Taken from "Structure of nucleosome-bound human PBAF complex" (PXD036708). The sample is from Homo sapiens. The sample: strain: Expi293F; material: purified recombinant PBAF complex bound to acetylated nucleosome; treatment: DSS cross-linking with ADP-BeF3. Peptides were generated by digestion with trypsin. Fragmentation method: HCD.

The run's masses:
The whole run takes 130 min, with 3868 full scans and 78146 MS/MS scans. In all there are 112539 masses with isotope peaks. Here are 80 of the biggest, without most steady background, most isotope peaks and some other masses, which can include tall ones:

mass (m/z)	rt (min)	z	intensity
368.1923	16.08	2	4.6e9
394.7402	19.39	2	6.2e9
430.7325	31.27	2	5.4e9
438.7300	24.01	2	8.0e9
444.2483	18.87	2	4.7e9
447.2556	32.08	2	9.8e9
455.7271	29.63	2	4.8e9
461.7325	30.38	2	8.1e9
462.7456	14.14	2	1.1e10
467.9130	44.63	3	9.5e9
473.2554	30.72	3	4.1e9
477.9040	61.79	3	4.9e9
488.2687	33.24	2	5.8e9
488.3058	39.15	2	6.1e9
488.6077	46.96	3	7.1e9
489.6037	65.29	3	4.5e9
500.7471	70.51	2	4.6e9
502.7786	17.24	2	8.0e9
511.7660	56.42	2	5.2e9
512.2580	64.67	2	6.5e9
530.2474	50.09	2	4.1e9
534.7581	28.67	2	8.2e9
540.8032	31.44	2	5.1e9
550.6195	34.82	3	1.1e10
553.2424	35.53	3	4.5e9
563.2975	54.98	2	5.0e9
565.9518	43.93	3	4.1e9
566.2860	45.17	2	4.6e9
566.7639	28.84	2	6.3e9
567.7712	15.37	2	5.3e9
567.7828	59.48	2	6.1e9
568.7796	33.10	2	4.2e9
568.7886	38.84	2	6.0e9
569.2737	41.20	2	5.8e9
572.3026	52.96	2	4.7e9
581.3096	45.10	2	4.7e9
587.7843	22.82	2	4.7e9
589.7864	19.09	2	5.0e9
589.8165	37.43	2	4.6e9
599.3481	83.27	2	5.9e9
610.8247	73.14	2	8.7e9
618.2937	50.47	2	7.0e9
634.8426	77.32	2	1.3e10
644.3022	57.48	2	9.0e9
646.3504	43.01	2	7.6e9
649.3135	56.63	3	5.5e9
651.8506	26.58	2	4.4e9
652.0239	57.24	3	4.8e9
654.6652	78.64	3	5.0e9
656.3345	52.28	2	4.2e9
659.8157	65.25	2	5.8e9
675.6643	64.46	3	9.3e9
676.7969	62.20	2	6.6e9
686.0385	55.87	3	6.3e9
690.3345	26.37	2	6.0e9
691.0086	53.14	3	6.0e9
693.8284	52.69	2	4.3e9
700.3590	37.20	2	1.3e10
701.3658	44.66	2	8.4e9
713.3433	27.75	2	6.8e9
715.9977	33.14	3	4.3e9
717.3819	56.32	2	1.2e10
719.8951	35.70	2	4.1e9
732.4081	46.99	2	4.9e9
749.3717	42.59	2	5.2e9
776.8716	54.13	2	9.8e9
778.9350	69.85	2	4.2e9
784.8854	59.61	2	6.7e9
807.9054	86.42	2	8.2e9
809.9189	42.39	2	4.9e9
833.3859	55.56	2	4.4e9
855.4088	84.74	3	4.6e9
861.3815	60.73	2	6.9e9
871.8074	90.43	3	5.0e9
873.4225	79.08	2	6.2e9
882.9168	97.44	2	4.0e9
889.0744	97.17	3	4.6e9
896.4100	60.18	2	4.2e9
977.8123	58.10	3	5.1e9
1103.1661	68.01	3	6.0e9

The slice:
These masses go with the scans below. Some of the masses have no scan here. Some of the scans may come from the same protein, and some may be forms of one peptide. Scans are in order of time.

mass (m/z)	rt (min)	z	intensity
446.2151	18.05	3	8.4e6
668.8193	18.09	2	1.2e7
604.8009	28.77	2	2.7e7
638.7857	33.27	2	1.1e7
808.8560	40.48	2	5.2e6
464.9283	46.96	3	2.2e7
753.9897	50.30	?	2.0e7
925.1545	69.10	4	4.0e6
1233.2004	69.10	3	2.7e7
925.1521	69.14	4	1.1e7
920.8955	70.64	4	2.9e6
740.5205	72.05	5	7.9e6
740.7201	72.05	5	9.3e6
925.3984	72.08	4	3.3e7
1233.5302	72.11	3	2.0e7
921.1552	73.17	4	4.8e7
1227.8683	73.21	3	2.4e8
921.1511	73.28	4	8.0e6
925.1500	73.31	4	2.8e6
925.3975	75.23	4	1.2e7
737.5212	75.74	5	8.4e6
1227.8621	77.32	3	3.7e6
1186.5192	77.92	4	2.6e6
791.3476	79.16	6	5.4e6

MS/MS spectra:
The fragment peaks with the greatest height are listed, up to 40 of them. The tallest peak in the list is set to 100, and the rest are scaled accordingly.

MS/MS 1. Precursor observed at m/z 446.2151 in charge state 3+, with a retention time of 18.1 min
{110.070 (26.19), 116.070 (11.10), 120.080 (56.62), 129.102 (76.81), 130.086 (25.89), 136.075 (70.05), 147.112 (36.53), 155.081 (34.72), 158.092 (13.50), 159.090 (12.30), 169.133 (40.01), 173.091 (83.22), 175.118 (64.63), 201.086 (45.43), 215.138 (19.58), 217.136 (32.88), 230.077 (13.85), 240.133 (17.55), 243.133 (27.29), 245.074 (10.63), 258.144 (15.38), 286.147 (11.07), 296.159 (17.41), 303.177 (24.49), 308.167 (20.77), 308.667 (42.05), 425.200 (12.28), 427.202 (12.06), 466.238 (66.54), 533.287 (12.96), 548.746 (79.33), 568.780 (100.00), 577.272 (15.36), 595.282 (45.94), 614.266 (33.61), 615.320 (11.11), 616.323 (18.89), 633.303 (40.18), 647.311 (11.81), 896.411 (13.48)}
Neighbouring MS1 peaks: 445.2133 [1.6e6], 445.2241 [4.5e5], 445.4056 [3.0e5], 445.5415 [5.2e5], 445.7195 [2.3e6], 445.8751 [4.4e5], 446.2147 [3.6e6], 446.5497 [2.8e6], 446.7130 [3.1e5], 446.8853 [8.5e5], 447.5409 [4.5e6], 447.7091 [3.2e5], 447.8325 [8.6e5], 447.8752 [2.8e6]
Peak assignments: 147.112 = y1 +K, 533.287 = y4 +EKE, 568.780 = y9++, 633.303 = y10++ +E, 201.086 = b2 +AE, 129.102 = y1-H2O, 130.086 = y1-NH3, 258.144 = y2-H2O, 173.091 = a2, 120.080 = Imm-F
Best hit: AEDNFNLEKEK
How sure: 90%
Also possible: none close

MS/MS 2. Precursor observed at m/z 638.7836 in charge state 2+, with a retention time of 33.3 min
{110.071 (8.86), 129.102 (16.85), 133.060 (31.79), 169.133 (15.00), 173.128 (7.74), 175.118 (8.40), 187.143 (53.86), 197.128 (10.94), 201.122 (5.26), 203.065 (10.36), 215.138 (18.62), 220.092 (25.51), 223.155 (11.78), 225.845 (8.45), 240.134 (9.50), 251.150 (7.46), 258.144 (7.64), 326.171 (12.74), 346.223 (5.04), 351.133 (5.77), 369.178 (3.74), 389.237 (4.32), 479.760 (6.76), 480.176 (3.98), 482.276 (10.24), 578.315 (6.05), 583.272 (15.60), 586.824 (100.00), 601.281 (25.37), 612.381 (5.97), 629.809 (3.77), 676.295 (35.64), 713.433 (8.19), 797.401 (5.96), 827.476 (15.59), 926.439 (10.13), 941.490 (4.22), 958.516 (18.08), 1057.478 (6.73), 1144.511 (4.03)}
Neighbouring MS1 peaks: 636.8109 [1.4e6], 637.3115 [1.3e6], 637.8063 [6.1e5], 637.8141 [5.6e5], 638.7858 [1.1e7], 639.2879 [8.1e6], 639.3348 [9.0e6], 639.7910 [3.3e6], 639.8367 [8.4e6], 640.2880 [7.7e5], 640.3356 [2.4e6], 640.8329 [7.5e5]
Peak assignments: 133.060 = y1 +N, 220.092 = y2 +S, 351.133 = y3 +M, 480.176 = y4 +E, 676.295 = y6 +PV, 258.144 = b2 +EK, 601.281 = b5 +EDV, 797.401 = b7 +PV, 926.439 = b8 +E, 1057.478 = b9 +M, 1144.511 = b10 +S, 203.065 = y2-NH3, 240.134 = b2-H2O, 369.178 = b3-H2O, 583.272 = b5-H2O, 326.171 = int. PVE
Best hit: EKEDVPVEMSN
How sure: 90%
Also possible: none close

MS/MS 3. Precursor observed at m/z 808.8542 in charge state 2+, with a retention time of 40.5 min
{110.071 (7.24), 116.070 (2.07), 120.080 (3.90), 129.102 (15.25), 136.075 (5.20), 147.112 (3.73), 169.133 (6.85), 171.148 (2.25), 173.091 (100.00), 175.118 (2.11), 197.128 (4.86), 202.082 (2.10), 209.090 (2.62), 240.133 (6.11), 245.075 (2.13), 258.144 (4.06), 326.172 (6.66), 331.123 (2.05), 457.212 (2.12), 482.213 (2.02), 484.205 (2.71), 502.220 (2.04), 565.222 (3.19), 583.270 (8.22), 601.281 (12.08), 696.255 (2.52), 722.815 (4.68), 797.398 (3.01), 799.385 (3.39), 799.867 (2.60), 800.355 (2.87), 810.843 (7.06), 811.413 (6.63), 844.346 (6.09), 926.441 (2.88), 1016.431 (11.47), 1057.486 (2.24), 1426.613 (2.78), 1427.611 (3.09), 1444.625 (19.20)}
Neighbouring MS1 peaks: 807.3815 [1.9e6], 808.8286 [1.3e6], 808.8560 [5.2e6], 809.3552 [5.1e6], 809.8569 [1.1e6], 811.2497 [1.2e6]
Relative to scan 2, this peptide measures about 340.14 Da heavier. Recurring here: scan 2's b2, b5, b7, b8 and b9. Shifted by that mass: scan 2's y6 to 1016.431 (y10 here).
Peak assignments: 173.091 = y2 +PG, 1016.431 = y10, 258.144 = b2 +EK, 502.220 = b4 +ED, 601.281 = b5 +V, 797.398 = b7 +PV, 926.441 = b8 +E, 1057.486 = b9 +M, 1444.625 = b13, 722.815 = b13++, 240.133 = b2-H2O, 484.205 = b4-H2O, 583.270 = b5-H2O, 1426.613 = b13-H2O, 1427.611 = b13-NH3, 169.133 = int. VP-CO, 197.128 = int. VP, 202.082 = int. SN, 245.075 = int. ED, 326.172 = int. PVE, 457.212 = int. PVEM
Best hit: EKEDVPVEMSNGEPG
How sure: 99%
Also possible: none close

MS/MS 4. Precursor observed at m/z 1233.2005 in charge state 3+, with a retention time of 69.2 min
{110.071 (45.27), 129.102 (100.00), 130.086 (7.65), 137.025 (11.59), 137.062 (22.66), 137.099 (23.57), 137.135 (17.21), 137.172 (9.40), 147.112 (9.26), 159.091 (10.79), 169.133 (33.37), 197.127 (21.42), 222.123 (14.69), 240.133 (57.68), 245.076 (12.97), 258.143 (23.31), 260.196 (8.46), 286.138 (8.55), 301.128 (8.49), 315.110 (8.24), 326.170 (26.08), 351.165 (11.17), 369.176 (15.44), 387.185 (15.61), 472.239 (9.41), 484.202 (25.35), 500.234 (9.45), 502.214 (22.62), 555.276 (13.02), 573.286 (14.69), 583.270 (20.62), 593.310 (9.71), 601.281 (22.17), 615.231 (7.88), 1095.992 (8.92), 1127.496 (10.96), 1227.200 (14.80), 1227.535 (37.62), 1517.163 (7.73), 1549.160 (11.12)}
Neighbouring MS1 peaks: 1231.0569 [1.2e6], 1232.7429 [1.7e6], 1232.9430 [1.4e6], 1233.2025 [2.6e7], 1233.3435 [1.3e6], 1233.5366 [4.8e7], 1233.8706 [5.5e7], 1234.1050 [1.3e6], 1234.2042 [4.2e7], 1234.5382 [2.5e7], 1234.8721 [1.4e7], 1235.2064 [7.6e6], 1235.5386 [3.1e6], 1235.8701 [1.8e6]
Relative to scan 3, this peptide measures about 2080.89 Da heavier. Shared peaks include that scan's b2, b4 and b5.
Peak assignments: 147.112 = y1 +K, 260.196 = y2 +L, 593.310 = y4 +M[Oxidation]W, 1127.496 = y17++, 1549.160 = y25++, 258.143 = b2 +EK, 387.185 = b3 +E, 502.214 = b4 +D, 601.281 = b5 +V, 129.102 = y1-H2O, 130.086 = y1-NH3, 1517.163 = y25-CH4SO++, 240.133 = b2-H2O, 369.176 = b3-H2O, 484.202 = b4-H2O, 583.270 = b5-H2O, 573.286 = a5, 1227.200 = prec-H2O+++, 1227.535 = prec-NH3+++, 169.133 = int. VP-CO, 197.127 = int. VP, 245.076 = int. ED, 301.128 = int. HY, 315.110 = int. PGC[Carbamidomethyl], 326.170 = int. PVE, 472.239 = int. KEDV, 615.231 = int. PGC[Carbamidomethyl]HY, 110.071 = Imm-H, 159.091 = Imm-W
Best hit: EKEDVPVEMSNGEPGC[Carbamidomethyl]HYFEQLHYNDM[Oxidation]WLK
How sure: 90%
Also possible: none close

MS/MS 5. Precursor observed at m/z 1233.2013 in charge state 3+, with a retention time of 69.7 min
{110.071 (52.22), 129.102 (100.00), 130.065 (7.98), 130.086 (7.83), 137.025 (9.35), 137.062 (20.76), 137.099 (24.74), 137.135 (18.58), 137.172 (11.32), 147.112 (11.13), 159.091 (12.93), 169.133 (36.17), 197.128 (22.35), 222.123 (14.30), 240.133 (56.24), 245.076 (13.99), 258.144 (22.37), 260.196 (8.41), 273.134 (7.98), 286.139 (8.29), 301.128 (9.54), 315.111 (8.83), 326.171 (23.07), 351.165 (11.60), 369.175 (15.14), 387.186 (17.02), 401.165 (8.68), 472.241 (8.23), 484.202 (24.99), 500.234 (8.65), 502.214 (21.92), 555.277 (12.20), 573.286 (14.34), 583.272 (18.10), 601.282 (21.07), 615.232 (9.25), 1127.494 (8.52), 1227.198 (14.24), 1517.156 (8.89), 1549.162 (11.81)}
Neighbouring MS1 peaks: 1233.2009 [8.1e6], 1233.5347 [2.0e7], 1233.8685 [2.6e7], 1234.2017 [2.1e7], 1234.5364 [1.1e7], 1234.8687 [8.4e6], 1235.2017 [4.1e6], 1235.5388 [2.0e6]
The same precursor as scan 4. The peaks in common include that scan's b2, b3, b4, b5, y1, y2, y17++ and y25++.
Peak assignments: 147.112 = y1 +K, 260.196 = y2 +L, 1127.494 = y17++, 1549.162 = y25++, 258.144 = b2 +EK, 387.186 = b3 +E, 502.214 = b4 +D, 601.282 = b5 +V, 129.102 = y1-H2O, 130.086 = y1-NH3, 1517.156 = y25-CH4SO++, 240.133 = b2-H2O, 369.175 = b3-H2O, 484.202 = b4-H2O, 583.272 = b5-H2O, 573.286 = a5, 1227.198 = prec-H2O+++, 169.133 = int. VP-CO, 197.128 = int. VP, 245.076 = int. ED, 273.134 = int. HY-CO, 301.128 = int. HY, 315.111 = int. PGC[Carbamidomethyl], 326.171 = int. PVE, 472.241 = int. KEDV, 615.232 = int. PGC[Carbamidomethyl]HY, 110.071 = Imm-H, 159.091 = Imm-W
Best hit: EKEDVPVEMSNGEPGC[Carbamidomethyl]HYFEQLHYNDM[Oxidation]WLK
How sure: 55%
Also possible: something unlisted 45%

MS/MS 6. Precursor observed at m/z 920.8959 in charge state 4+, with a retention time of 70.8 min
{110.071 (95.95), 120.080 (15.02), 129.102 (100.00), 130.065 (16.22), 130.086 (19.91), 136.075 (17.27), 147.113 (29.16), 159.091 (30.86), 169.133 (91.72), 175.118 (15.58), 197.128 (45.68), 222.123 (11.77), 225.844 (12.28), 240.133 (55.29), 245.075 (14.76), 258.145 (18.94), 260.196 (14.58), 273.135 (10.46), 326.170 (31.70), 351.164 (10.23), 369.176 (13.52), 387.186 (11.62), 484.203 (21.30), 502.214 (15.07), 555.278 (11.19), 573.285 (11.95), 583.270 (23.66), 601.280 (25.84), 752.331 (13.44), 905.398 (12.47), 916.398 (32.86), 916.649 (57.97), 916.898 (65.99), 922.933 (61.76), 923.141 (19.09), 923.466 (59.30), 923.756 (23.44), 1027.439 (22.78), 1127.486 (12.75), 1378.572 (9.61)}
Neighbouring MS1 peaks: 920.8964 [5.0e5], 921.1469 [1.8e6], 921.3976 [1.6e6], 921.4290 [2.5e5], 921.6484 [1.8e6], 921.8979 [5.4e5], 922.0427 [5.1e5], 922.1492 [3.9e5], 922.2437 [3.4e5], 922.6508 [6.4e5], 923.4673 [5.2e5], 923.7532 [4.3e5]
Peak assignments: 147.113 = y1 +K, 260.196 = y2 +L, 1127.486 = y17++, 1027.439 = y25+++, 258.145 = b2 +EK, 387.186 = b3 +E, 502.214 = b4 +D, 601.280 = b5 +V, 129.102 = y1-H2O, 130.086 = y1-NH3, 240.133 = b2-H2O, 369.176 = b3-H2O, 484.203 = b4-H2O, 583.270 = b5-H2O, 573.285 = a5, 916.398 = prec-H2O++++, 916.649 = prec-NH3++++, 169.133 = int. VP-CO, 197.128 = int. VP, 245.075 = int. ED, 326.170 = int. PVE, 110.071 = Imm-H, 120.080 = Imm-F, 136.075 = Imm-Y, 159.091 = Imm-W, 916.898 = prec-NH3++++ isotope
Best hit: EKEDVPVEMSN[Ammonia-loss]GEPGC[Carbamidomethyl]HYFEQLHYNDM[Oxidation]WLK
How sure: 30%
Also possible: something unlisted 70%

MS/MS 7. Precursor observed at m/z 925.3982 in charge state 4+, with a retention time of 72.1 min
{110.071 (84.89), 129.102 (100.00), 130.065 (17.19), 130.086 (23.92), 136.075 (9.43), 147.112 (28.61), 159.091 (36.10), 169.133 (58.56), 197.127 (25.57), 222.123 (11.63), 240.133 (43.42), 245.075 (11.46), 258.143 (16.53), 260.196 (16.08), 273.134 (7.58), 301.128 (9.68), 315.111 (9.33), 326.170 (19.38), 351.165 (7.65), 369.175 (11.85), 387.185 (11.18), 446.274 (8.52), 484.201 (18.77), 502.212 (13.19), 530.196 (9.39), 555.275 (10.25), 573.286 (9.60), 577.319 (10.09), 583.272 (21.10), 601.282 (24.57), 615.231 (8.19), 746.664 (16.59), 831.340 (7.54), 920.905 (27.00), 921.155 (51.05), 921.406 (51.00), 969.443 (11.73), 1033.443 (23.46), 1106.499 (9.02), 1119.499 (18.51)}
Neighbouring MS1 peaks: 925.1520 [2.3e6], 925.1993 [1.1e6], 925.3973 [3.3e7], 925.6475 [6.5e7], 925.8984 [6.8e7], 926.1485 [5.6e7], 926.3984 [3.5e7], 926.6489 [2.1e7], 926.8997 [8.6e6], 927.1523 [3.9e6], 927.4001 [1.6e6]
Against scan 4, the neutral mass is about 0.98 Da heavier. The peaks in common include scan 4's b2, b3, b4, b5, y1 and y2.
Peak assignments: 147.112 = y1 +K, 260.196 = y2 +L, 446.274 = y3 +W, 577.319 = y4 +M, 969.443 = y7 +YND, 1106.499 = y8 +H, 1119.499 = y17++, 746.664 = y17+++, 1033.443 = y25+++, 258.143 = b2 +EK, 387.185 = b3 +E, 502.212 = b4 +D, 601.282 = b5 +V, 129.102 = y1-H2O, 130.086 = y1-NH3, 240.133 = b2-H2O, 369.175 = b3-H2O, 484.201 = b4-H2O, 583.272 = b5-H2O, 573.286 = a5, 169.133 = int. VP-CO, 197.127 = int. VP, 245.075 = int. ED, 273.134 = int. HY-CO, 301.128 = int. HY, 315.111 = int. PGC[Carbamidomethyl], 326.170 = int. PVE, 530.196 = int. HYND, 615.231 = int. PGC[Carbamidomethyl]HY, 110.071 = Imm-H, 136.075 = Imm-Y, 159.091 = Imm-W
Best hit: EKEDVPVEM[Oxidation]SN[Deamidated]GEPGC[Carbamidomethyl]HYFEQLHYNDMWLK
How sure: 75%
Also possible: something unlisted 25%

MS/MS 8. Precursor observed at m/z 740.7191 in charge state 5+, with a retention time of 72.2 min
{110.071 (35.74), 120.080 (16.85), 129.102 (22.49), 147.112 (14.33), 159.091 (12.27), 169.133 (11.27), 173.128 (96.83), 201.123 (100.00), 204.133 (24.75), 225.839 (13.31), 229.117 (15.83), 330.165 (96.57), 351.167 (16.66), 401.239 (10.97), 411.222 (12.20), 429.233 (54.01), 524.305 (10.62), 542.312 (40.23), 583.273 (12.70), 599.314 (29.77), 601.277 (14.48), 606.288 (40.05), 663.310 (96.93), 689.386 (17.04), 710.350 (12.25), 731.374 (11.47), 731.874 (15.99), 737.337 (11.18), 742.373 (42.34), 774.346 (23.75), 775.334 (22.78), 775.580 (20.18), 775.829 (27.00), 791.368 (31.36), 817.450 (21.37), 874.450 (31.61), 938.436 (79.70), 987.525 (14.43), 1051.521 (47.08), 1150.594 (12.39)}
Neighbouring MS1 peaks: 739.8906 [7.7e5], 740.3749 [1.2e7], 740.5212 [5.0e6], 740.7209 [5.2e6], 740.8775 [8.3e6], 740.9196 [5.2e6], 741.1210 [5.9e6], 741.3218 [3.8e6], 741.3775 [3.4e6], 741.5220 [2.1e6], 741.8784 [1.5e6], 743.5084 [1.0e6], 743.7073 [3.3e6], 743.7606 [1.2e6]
Peak assignments: 147.112 = y1 +K, 601.277 = b5, 129.102 = y1-H2O, 583.273 = b5-H2O, 110.071 = Imm-H, 120.080 = Imm-F, 159.091 = Imm-W
Best hit: EKEDVPVEM[Oxidation]SN[Deamidated]GEPGC[Carbamidomethyl]HYFEQLHYNDMWLK picked at isotope +1
How sure: 50%
Also possible: EKEDVPVEM[Oxidation]SNGEPGC[Carbamidomethyl]HYFEQLHYN[Deamidated]DMWLK picked at isotope +1 5%; something unlisted 45%

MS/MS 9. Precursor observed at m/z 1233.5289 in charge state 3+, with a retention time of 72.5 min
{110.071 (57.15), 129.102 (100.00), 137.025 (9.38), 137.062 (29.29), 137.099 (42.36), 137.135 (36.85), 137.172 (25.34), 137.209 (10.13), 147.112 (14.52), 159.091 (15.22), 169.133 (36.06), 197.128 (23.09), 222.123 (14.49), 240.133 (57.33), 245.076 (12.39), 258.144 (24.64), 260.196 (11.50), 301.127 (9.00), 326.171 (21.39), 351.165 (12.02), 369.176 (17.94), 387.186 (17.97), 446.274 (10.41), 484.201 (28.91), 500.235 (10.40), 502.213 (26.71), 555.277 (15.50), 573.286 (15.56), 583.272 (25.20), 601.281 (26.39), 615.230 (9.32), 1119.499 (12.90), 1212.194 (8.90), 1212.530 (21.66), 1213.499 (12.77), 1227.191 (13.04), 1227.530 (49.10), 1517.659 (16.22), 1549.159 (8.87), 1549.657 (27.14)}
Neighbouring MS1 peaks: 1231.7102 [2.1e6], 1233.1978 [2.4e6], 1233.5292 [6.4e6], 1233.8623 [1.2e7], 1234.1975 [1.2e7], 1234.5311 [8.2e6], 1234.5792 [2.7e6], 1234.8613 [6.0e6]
Relative to scan 4, this peptide measures about 0.99 Da heavier. The peaks in common include that scan's b2, b3, b4, b5, y1 and y2. Moved by the same mass, divided by the ion's charge: that scan's y25++ to 1549.657.
Peak assignments: 147.112 = y1 +K, 260.196 = y2 +L, 446.274 = y3 +W, 1119.499 = y17++, 1212.530 = y19++ +GE, 1549.657 = y25++, 258.144 = b2 +EK, 387.186 = b3 +E, 502.213 = b4 +D, 601.281 = b5 +V, 129.102 = y1-H2O, 1517.659 = y25-CH4SO++, 240.133 = b2-H2O, 369.176 = b3-H2O, 484.201 = b4-H2O, 583.272 = b5-H2O, 573.286 = a5, 1212.194 = prec-CH4SO+++, 1227.530 = prec-H2O+++, 169.133 = int. VP-CO, 197.128 = int. VP, 245.076 = int. ED, 301.127 = int. HY, 326.171 = int. PVE, 615.230 = int. PGC[Carbamidomethyl]HY, 110.071 = Imm-H, 159.091 = Imm-W
Best hit: EKEDVPVEM[Oxidation]SN[Deamidated]GEPGC[Carbamidomethyl]HYFEQLHYNDMWLK
How sure: 85%
Also possible: something unlisted 15%

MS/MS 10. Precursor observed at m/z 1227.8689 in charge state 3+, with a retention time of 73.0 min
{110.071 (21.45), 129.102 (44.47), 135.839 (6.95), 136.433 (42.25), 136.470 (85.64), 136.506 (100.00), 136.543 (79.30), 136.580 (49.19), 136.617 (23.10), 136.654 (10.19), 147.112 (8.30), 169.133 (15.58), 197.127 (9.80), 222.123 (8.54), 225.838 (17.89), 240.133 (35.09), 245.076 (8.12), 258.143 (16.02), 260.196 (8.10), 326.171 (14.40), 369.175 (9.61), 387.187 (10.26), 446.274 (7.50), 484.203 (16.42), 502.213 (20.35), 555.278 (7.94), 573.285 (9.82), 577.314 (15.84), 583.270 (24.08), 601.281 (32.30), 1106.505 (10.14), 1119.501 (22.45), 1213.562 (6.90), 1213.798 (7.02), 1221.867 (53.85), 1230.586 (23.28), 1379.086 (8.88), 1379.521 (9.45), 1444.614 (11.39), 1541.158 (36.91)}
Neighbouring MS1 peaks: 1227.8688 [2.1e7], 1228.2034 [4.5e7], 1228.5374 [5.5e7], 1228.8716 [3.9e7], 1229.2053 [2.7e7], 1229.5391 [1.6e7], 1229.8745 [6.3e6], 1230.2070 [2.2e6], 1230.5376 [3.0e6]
Against scan 4, this peptide measures about 15.99 Da lighter. Recurring here: that scan's b2, b3, b4, b5, y1 and y2. Shifted by that mass, divided by the ion's charge: scan 4's y4 to 577.314, y17++ to 1119.501, y25++ to 1541.158.
Peak assignments: 147.112 = y1 +K, 260.196 = y2 +L, 446.274 = y3 +W, 577.314 = y4 +M, 1106.505 = y8, 1119.501 = y17++, 1541.158 = y25++, 258.143 = b2 +EK, 387.187 = b3 +E, 502.213 = b4 +D, 601.281 = b5 +V, 1444.614 = b13, 129.102 = y1-H2O, 240.133 = b2-H2O, 369.175 = b3-H2O, 484.203 = b4-H2O, 583.270 = b5-H2O, 573.285 = a5, 1221.867 = prec-H2O+++, 326.171 = int. PVE, 110.071 = Imm-H
Best hit: EKEDVPVEMSNGEPGC[Carbamidomethyl]HYFEQLHYNDMWLK
How sure: 90%
Also possible: none close

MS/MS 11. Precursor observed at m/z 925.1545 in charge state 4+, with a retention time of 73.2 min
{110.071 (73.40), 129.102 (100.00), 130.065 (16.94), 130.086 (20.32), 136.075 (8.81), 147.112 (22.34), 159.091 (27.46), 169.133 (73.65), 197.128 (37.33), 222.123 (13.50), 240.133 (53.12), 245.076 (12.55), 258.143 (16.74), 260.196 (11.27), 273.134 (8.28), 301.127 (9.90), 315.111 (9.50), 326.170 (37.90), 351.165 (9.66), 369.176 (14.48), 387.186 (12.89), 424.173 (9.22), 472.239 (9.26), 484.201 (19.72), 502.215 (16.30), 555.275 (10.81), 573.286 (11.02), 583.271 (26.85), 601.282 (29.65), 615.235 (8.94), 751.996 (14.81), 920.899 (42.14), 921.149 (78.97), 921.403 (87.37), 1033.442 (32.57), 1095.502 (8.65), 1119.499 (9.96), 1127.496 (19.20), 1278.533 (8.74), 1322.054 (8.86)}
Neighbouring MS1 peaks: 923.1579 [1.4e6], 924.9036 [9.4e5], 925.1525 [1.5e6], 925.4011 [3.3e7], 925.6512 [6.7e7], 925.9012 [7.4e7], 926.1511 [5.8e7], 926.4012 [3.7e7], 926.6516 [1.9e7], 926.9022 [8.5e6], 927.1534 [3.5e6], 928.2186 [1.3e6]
Peak assignments: 147.112 = y1 +K, 260.196 = y2 +L, 1127.496 = y17++, 751.996 = y17+++, 258.143 = b2 +EK, 387.186 = b3 +E, 502.215 = b4 +D, 601.282 = b5 +V, 129.102 = y1-H2O, 130.086 = y1-NH3, 240.133 = b2-H2O, 369.176 = b3-H2O, 484.201 = b4-H2O, 583.271 = b5-H2O, 573.286 = a5, 920.899 = prec-NH3++++, 169.133 = int. VP-CO, 197.128 = int. VP, 245.076 = int. ED, 273.134 = int. HY-CO, 301.127 = int. HY, 315.111 = int. PGC[Carbamidomethyl], 326.170 = int. PVE, 472.239 = int. KEDV, 615.235 = int. PGC[Carbamidomethyl]HY, 110.071 = Imm-H, 136.075 = Imm-Y, 159.091 = Imm-W, 921.149 = prec-NH3++++ isotope, 921.403 = prec-NH3++++ 2nd isotope
Best hit: EKEDVPVEMSNGEPGC[Carbamidomethyl]HYFEQLHYNDM[Oxidation]WLK
How sure: 45%
Also possible: EKEDVPVEM[Oxidation]SNGEPGC[Carbamidomethyl]HYFEQLHYNDMWLK 10%; something unlisted 45%
The doubt is over which residue is modified.

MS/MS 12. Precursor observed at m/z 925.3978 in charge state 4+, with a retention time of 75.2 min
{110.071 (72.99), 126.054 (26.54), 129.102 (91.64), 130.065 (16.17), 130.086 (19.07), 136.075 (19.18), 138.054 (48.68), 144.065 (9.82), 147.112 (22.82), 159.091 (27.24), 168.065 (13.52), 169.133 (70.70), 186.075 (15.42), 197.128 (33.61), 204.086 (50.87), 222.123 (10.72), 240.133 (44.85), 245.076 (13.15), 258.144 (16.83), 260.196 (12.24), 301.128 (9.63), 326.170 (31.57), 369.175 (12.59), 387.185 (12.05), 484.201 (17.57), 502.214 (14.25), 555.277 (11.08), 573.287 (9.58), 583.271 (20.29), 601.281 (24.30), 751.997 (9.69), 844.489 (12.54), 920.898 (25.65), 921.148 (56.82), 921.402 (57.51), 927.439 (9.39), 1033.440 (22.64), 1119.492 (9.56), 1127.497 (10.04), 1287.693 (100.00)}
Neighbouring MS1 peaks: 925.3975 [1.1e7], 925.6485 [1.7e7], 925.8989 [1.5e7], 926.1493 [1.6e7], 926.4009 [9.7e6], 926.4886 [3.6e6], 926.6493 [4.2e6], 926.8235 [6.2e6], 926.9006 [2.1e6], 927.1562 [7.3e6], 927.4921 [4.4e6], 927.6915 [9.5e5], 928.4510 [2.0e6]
Peak assignments: 147.112 = y1 +K, 260.196 = y2 +L, 1119.492 = y17++, 1033.440 = y25+++, 258.144 = b2 +EK, 387.185 = b3 +E, 502.214 = b4 +D, 601.281 = b5 +V, 129.102 = y1-H2O, 130.086 = y1-NH3, 240.133 = b2-H2O, 369.175 = b3-H2O, 484.201 = b4-H2O, 583.271 = b5-H2O, 573.287 = a5, 920.898 = prec-H2O++++, 921.148 = prec-NH3++++, 169.133 = int. VP-CO, 197.128 = int. VP, 245.076 = int. ED, 301.128 = int. HY, 326.170 = int. PVE, 110.071 = Imm-H, 136.075 = Imm-Y, 159.091 = Imm-W, 921.402 = prec-NH3++++ isotope
Best hit: EKEDVPVEM[Oxidation]SN[Deamidated]GEPGC[Carbamidomethyl]HYFEQLHYNDMWLK
How sure: 30%
Also possible: EKEDVPVEMSN[Deamidated]GEPGC[Carbamidomethyl]HYFEQLHYNDM[Oxidation]WLK 20%; something unlisted 50%
The doubt is over which residue is modified.

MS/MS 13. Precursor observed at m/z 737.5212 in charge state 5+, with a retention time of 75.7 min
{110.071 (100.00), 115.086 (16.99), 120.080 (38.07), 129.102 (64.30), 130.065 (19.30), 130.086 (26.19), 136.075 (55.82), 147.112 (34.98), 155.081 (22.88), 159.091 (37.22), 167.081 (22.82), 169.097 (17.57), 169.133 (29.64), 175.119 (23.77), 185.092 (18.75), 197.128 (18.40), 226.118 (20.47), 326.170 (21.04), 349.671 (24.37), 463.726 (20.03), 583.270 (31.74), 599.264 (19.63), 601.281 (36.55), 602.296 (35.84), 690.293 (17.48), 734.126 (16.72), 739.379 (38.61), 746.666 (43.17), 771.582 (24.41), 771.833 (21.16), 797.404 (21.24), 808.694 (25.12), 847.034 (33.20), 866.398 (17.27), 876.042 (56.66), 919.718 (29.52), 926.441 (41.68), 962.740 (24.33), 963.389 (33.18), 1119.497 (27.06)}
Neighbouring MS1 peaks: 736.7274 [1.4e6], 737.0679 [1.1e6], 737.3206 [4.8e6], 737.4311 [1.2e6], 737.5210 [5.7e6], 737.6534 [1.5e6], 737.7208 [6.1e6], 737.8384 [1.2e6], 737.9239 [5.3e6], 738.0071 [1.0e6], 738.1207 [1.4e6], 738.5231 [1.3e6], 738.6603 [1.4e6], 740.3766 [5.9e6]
Peak assignments: 147.112 = y1 +K, 1119.497 = y17++, 746.666 = y17+++, 808.694 = y19+++ +GE, 847.034 = y20+++ +N[Deamidated], 876.042 = y21+++ +S, 919.718 = y22+++ +M, 962.740 = y23+++ +E, 601.281 = b5, 349.671 = b6++ +P, 797.404 = b7 +V, 926.441 = b8 +E, 463.726 = b8++, 771.833 = b14++, 129.102 = y1-H2O, 130.086 = y1-NH3, 185.092 = b3-H2O++, 583.270 = b5-H2O, 155.081 = int. PG, 169.133 = int. VP-CO, 197.128 = int. VP, 326.170 = int. PVE, 110.071 = Imm-H, 120.080 = Imm-F, 136.075 = Imm-Y, 159.091 = Imm-W
Best hit: EKEDVPVEMSN[Deamidated]GEPGC[Carbamidomethyl]HYFEQLHYNDMWLK picked at isotope +1
How sure: 90%
Also possible: none close

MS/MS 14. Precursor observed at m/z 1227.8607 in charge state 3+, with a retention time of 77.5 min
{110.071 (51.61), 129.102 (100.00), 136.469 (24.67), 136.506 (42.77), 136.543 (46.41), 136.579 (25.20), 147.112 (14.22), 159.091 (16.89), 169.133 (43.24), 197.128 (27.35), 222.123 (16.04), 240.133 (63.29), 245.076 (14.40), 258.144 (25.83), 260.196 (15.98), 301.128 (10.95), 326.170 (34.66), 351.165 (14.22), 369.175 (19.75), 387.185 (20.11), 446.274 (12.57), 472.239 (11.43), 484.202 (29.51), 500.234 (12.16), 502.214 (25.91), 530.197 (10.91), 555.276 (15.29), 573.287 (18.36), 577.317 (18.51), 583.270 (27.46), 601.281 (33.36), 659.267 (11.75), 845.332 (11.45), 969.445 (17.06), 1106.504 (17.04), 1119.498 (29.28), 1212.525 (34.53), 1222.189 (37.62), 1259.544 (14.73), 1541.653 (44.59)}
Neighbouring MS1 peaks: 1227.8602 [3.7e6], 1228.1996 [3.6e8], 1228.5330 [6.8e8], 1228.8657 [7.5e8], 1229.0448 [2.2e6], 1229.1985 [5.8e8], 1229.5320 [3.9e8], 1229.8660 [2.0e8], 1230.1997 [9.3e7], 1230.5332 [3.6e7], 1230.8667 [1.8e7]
Same precursor as scan 10, but 4 min later. Recurring here: that scan's b4, b5, y1, y2, y3, y4, y8 and y17++.
Peak assignments: 147.112 = y1 +K, 260.196 = y2 +L, 446.274 = y3 +W, 577.317 = y4 +M, 969.445 = y7 +YND, 1106.504 = y8 +H, 1119.498 = y17++, 1212.525 = y19++ +GE, 258.144 = b2 +EK, 387.185 = b3 +E, 502.214 = b4 +D, 601.281 = b5 +V, 129.102 = y1-H2O, 240.133 = b2-H2O, 369.175 = b3-H2O, 484.202 = b4-H2O, 583.270 = b5-H2O, 573.287 = a5, 1222.189 = prec-NH3+++, 169.133 = int. VP-CO, 197.128 = int. VP, 245.076 = int. ED, 301.128 = int. HY, 326.170 = int. PVE, 472.239 = int. KEDV, 530.197 = int. HYND, 110.071 = Imm-H, 159.091 = Imm-W
Best hit: EKEDVPVEMSNGEPGC[Carbamidomethyl]HYFEQLHYNDMWLK
How sure: 90%
Also possible: none close

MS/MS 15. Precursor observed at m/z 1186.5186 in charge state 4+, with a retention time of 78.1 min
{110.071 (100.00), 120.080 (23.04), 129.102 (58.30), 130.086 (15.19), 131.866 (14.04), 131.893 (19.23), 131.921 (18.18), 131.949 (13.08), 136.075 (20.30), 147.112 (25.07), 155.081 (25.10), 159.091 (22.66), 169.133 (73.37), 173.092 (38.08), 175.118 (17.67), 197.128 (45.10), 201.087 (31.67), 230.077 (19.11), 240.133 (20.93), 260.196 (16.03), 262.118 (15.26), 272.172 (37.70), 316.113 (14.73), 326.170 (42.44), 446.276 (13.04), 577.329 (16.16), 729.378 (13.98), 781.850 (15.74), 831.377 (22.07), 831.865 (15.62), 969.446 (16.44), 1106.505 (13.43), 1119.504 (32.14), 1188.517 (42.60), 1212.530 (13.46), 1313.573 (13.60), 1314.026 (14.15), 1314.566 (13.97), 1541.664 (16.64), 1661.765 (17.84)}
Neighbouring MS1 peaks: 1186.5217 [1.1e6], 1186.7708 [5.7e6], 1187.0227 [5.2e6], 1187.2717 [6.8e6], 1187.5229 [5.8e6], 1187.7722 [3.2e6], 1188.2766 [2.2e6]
Relative to scan 9, the neutral mass is about 1044.48 Da heavier. The peaks in common include scan 9's y1, y2, y3, y17++ and y19++.
Peak assignments: 147.112 = y1 +K, 260.196 = y2 +L, 446.276 = y3 +W, 969.446 = y7, 1106.505 = y8 +H, 1119.504 = y17++, 1212.530 = y19++ +GE, 1313.573 = y21++ +SN[Deamidated], 1541.664 = y25++, 201.087 = b2 +AE, 316.113 = b3 +D, 781.850 = b13++, 1661.765 = b14 +V, 831.377 = b14++, 129.102 = y1-H2O, 130.086 = y1-NH3, 173.092 = a2, 155.081 = int. PG, 169.133 = int. VP-CO, 197.128 = int. VP, 230.077 = int. DN, 262.118 = int. NF, 326.170 = int. PVE, 110.071 = Imm-H, 120.080 = Imm-F, 136.075 = Imm-Y, 159.091 = Imm-W
Best hit: AEDNFNLEKEKEDVPVEMSN[Deamidated]GEPGC[Carbamidomethyl]HYFEQLHYNDMWLK
How sure: 85%
Also possible: something unlisted 15%

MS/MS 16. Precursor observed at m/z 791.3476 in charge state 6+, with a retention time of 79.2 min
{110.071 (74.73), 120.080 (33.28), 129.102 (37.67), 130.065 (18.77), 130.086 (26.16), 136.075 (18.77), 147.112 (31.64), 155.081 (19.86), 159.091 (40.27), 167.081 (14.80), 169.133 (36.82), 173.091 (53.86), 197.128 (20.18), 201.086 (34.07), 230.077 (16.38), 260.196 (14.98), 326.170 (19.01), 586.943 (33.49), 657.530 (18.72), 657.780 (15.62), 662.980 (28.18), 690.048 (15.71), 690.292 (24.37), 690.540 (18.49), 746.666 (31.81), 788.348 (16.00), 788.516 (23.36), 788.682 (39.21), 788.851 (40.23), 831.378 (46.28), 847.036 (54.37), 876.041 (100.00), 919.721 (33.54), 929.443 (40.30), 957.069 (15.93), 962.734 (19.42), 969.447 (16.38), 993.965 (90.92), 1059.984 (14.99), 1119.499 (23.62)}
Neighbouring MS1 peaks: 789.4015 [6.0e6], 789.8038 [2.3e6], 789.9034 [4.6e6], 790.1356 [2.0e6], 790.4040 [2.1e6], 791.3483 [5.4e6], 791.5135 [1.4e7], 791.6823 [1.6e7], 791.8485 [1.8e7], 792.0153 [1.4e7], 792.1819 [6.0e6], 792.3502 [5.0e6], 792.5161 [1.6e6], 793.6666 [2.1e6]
Same neutral mass as scan 15, in a different charge state. The peaks in common include that scan's b2, b14++, y1, y2, y7 and y17++.
Peak assignments: 147.112 = y1 +K, 260.196 = y2 +L, 969.447 = y7, 1119.499 = y17++, 746.666 = y17+++, 847.036 = y20+++ +N[Deamidated]GE, 876.041 = y21+++ +S, 919.721 = y22+++ +M, 962.734 = y23+++ +E, 201.086 = b2 +AE, 831.378 = b14++, 586.943 = b15+++ +P, 929.443 = b16++ +V, 993.965 = b17++ +E, 662.980 = b17+++, 129.102 = y1-H2O, 130.086 = y1-NH3, 173.091 = a2, 788.348 = prec-H2O^6, 788.516 = prec-NH3^6, 155.081 = int. PG, 169.133 = int. VP-CO, 197.128 = int. VP, 230.077 = int. DN, 326.170 = int. PVE, 110.071 = Imm-H, 120.080 = Imm-F, 136.075 = Imm-Y, 159.091 = Imm-W, 788.682 = prec-NH3^6 isotope, 788.851 = prec-NH3^6 2nd isotope
Best hit: AEDNFNLEKEKEDVPVEMSN[Deamidated]GEPGC[Carbamidomethyl]HYFEQLHYNDMWLK
How sure: 75%
Also possible: something unlisted 25%

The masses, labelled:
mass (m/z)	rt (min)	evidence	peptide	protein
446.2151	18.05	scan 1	AEDNFNLEKEK	PBRM1
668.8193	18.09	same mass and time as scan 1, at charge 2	AEDNFNLEKEK	PBRM1
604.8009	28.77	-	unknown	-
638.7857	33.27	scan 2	EKEDVPVEMSN	PBRM1
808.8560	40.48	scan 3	EKEDVPVEMSNGEPG	PBRM1
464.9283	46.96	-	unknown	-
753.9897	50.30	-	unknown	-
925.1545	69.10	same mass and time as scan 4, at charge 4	EKEDVPVEMSNGEPGC[Carbamidomethyl]HYFEQLHYNDM[Oxidation]WLK	PBRM1
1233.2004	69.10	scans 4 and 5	EKEDVPVEMSNGEPGC[Carbamidomethyl]HYFEQLHYNDM[Oxidation]WLK	PBRM1
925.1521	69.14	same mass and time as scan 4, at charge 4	EKEDVPVEMSNGEPGC[Carbamidomethyl]HYFEQLHYNDM[Oxidation]WLK	PBRM1
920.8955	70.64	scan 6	EKEDVPVEMSN[Ammonia-loss]GEPGC[Carbamidomethyl]HYFEQLHYNDM[Oxidation]WLK (only a guess)	PBRM1, if the peptide is right
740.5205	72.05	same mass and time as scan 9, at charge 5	EKEDVPVEM[Oxidation]SN[Deamidated]GEPGC[Carbamidomethyl]HYFEQLHYNDMWLK	PBRM1
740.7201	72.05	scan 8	EKEDVPVEM[Oxidation]SN[Deamidated]GEPGC[Carbamidomethyl]HYFEQLHYNDMWLK picked at isotope +1 (only a guess)	PBRM1, if the peptide is right
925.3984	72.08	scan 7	EKEDVPVEM[Oxidation]SN[Deamidated]GEPGC[Carbamidomethyl]HYFEQLHYNDMWLK (uncertain)	PBRM1, if the peptide is right
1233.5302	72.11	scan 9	EKEDVPVEM[Oxidation]SN[Deamidated]GEPGC[Carbamidomethyl]HYFEQLHYNDMWLK	PBRM1
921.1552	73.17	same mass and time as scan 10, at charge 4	EKEDVPVEMSNGEPGC[Carbamidomethyl]HYFEQLHYNDMWLK	PBRM1
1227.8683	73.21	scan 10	EKEDVPVEMSNGEPGC[Carbamidomethyl]HYFEQLHYNDMWLK	PBRM1
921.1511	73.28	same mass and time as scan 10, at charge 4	EKEDVPVEMSNGEPGC[Carbamidomethyl]HYFEQLHYNDMWLK	PBRM1
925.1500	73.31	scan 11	EKEDVPVEMSNGEPGC[Carbamidomethyl]HYFEQLHYNDM[Oxidation]WLK (only a guess)	PBRM1, if the peptide is right
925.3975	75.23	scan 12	EKEDVPVEM[Oxidation]SN[Deamidated]GEPGC[Carbamidomethyl]HYFEQLHYNDMWLK (only a guess)	PBRM1, if the peptide is right
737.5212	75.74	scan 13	EKEDVPVEMSN[Deamidated]GEPGC[Carbamidomethyl]HYFEQLHYNDMWLK picked at isotope +1	PBRM1
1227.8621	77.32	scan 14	EKEDVPVEMSNGEPGC[Carbamidomethyl]HYFEQLHYNDMWLK	PBRM1
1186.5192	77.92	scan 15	AEDNFNLEKEKEDVPVEMSN[Deamidated]GEPGC[Carbamidomethyl]HYFEQLHYNDMWLK	PBRM1
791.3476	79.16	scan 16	AEDNFNLEKEKEDVPVEMSN[Deamidated]GEPGC[Carbamidomethyl]HYFEQLHYNDMWLK (uncertain)	PBRM1, if the peptide is right

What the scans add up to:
- Scans 1, 2, 3, 4, 9, 10, 13, 14 and 15: 5 peptides of Protein polybromo-1 (PBRM1, Q86U86). These scans cover residues 1121-1159 of its 1689 residues. Scans 5, 6, 7, 8, 11, 12 and 16 may belong here too.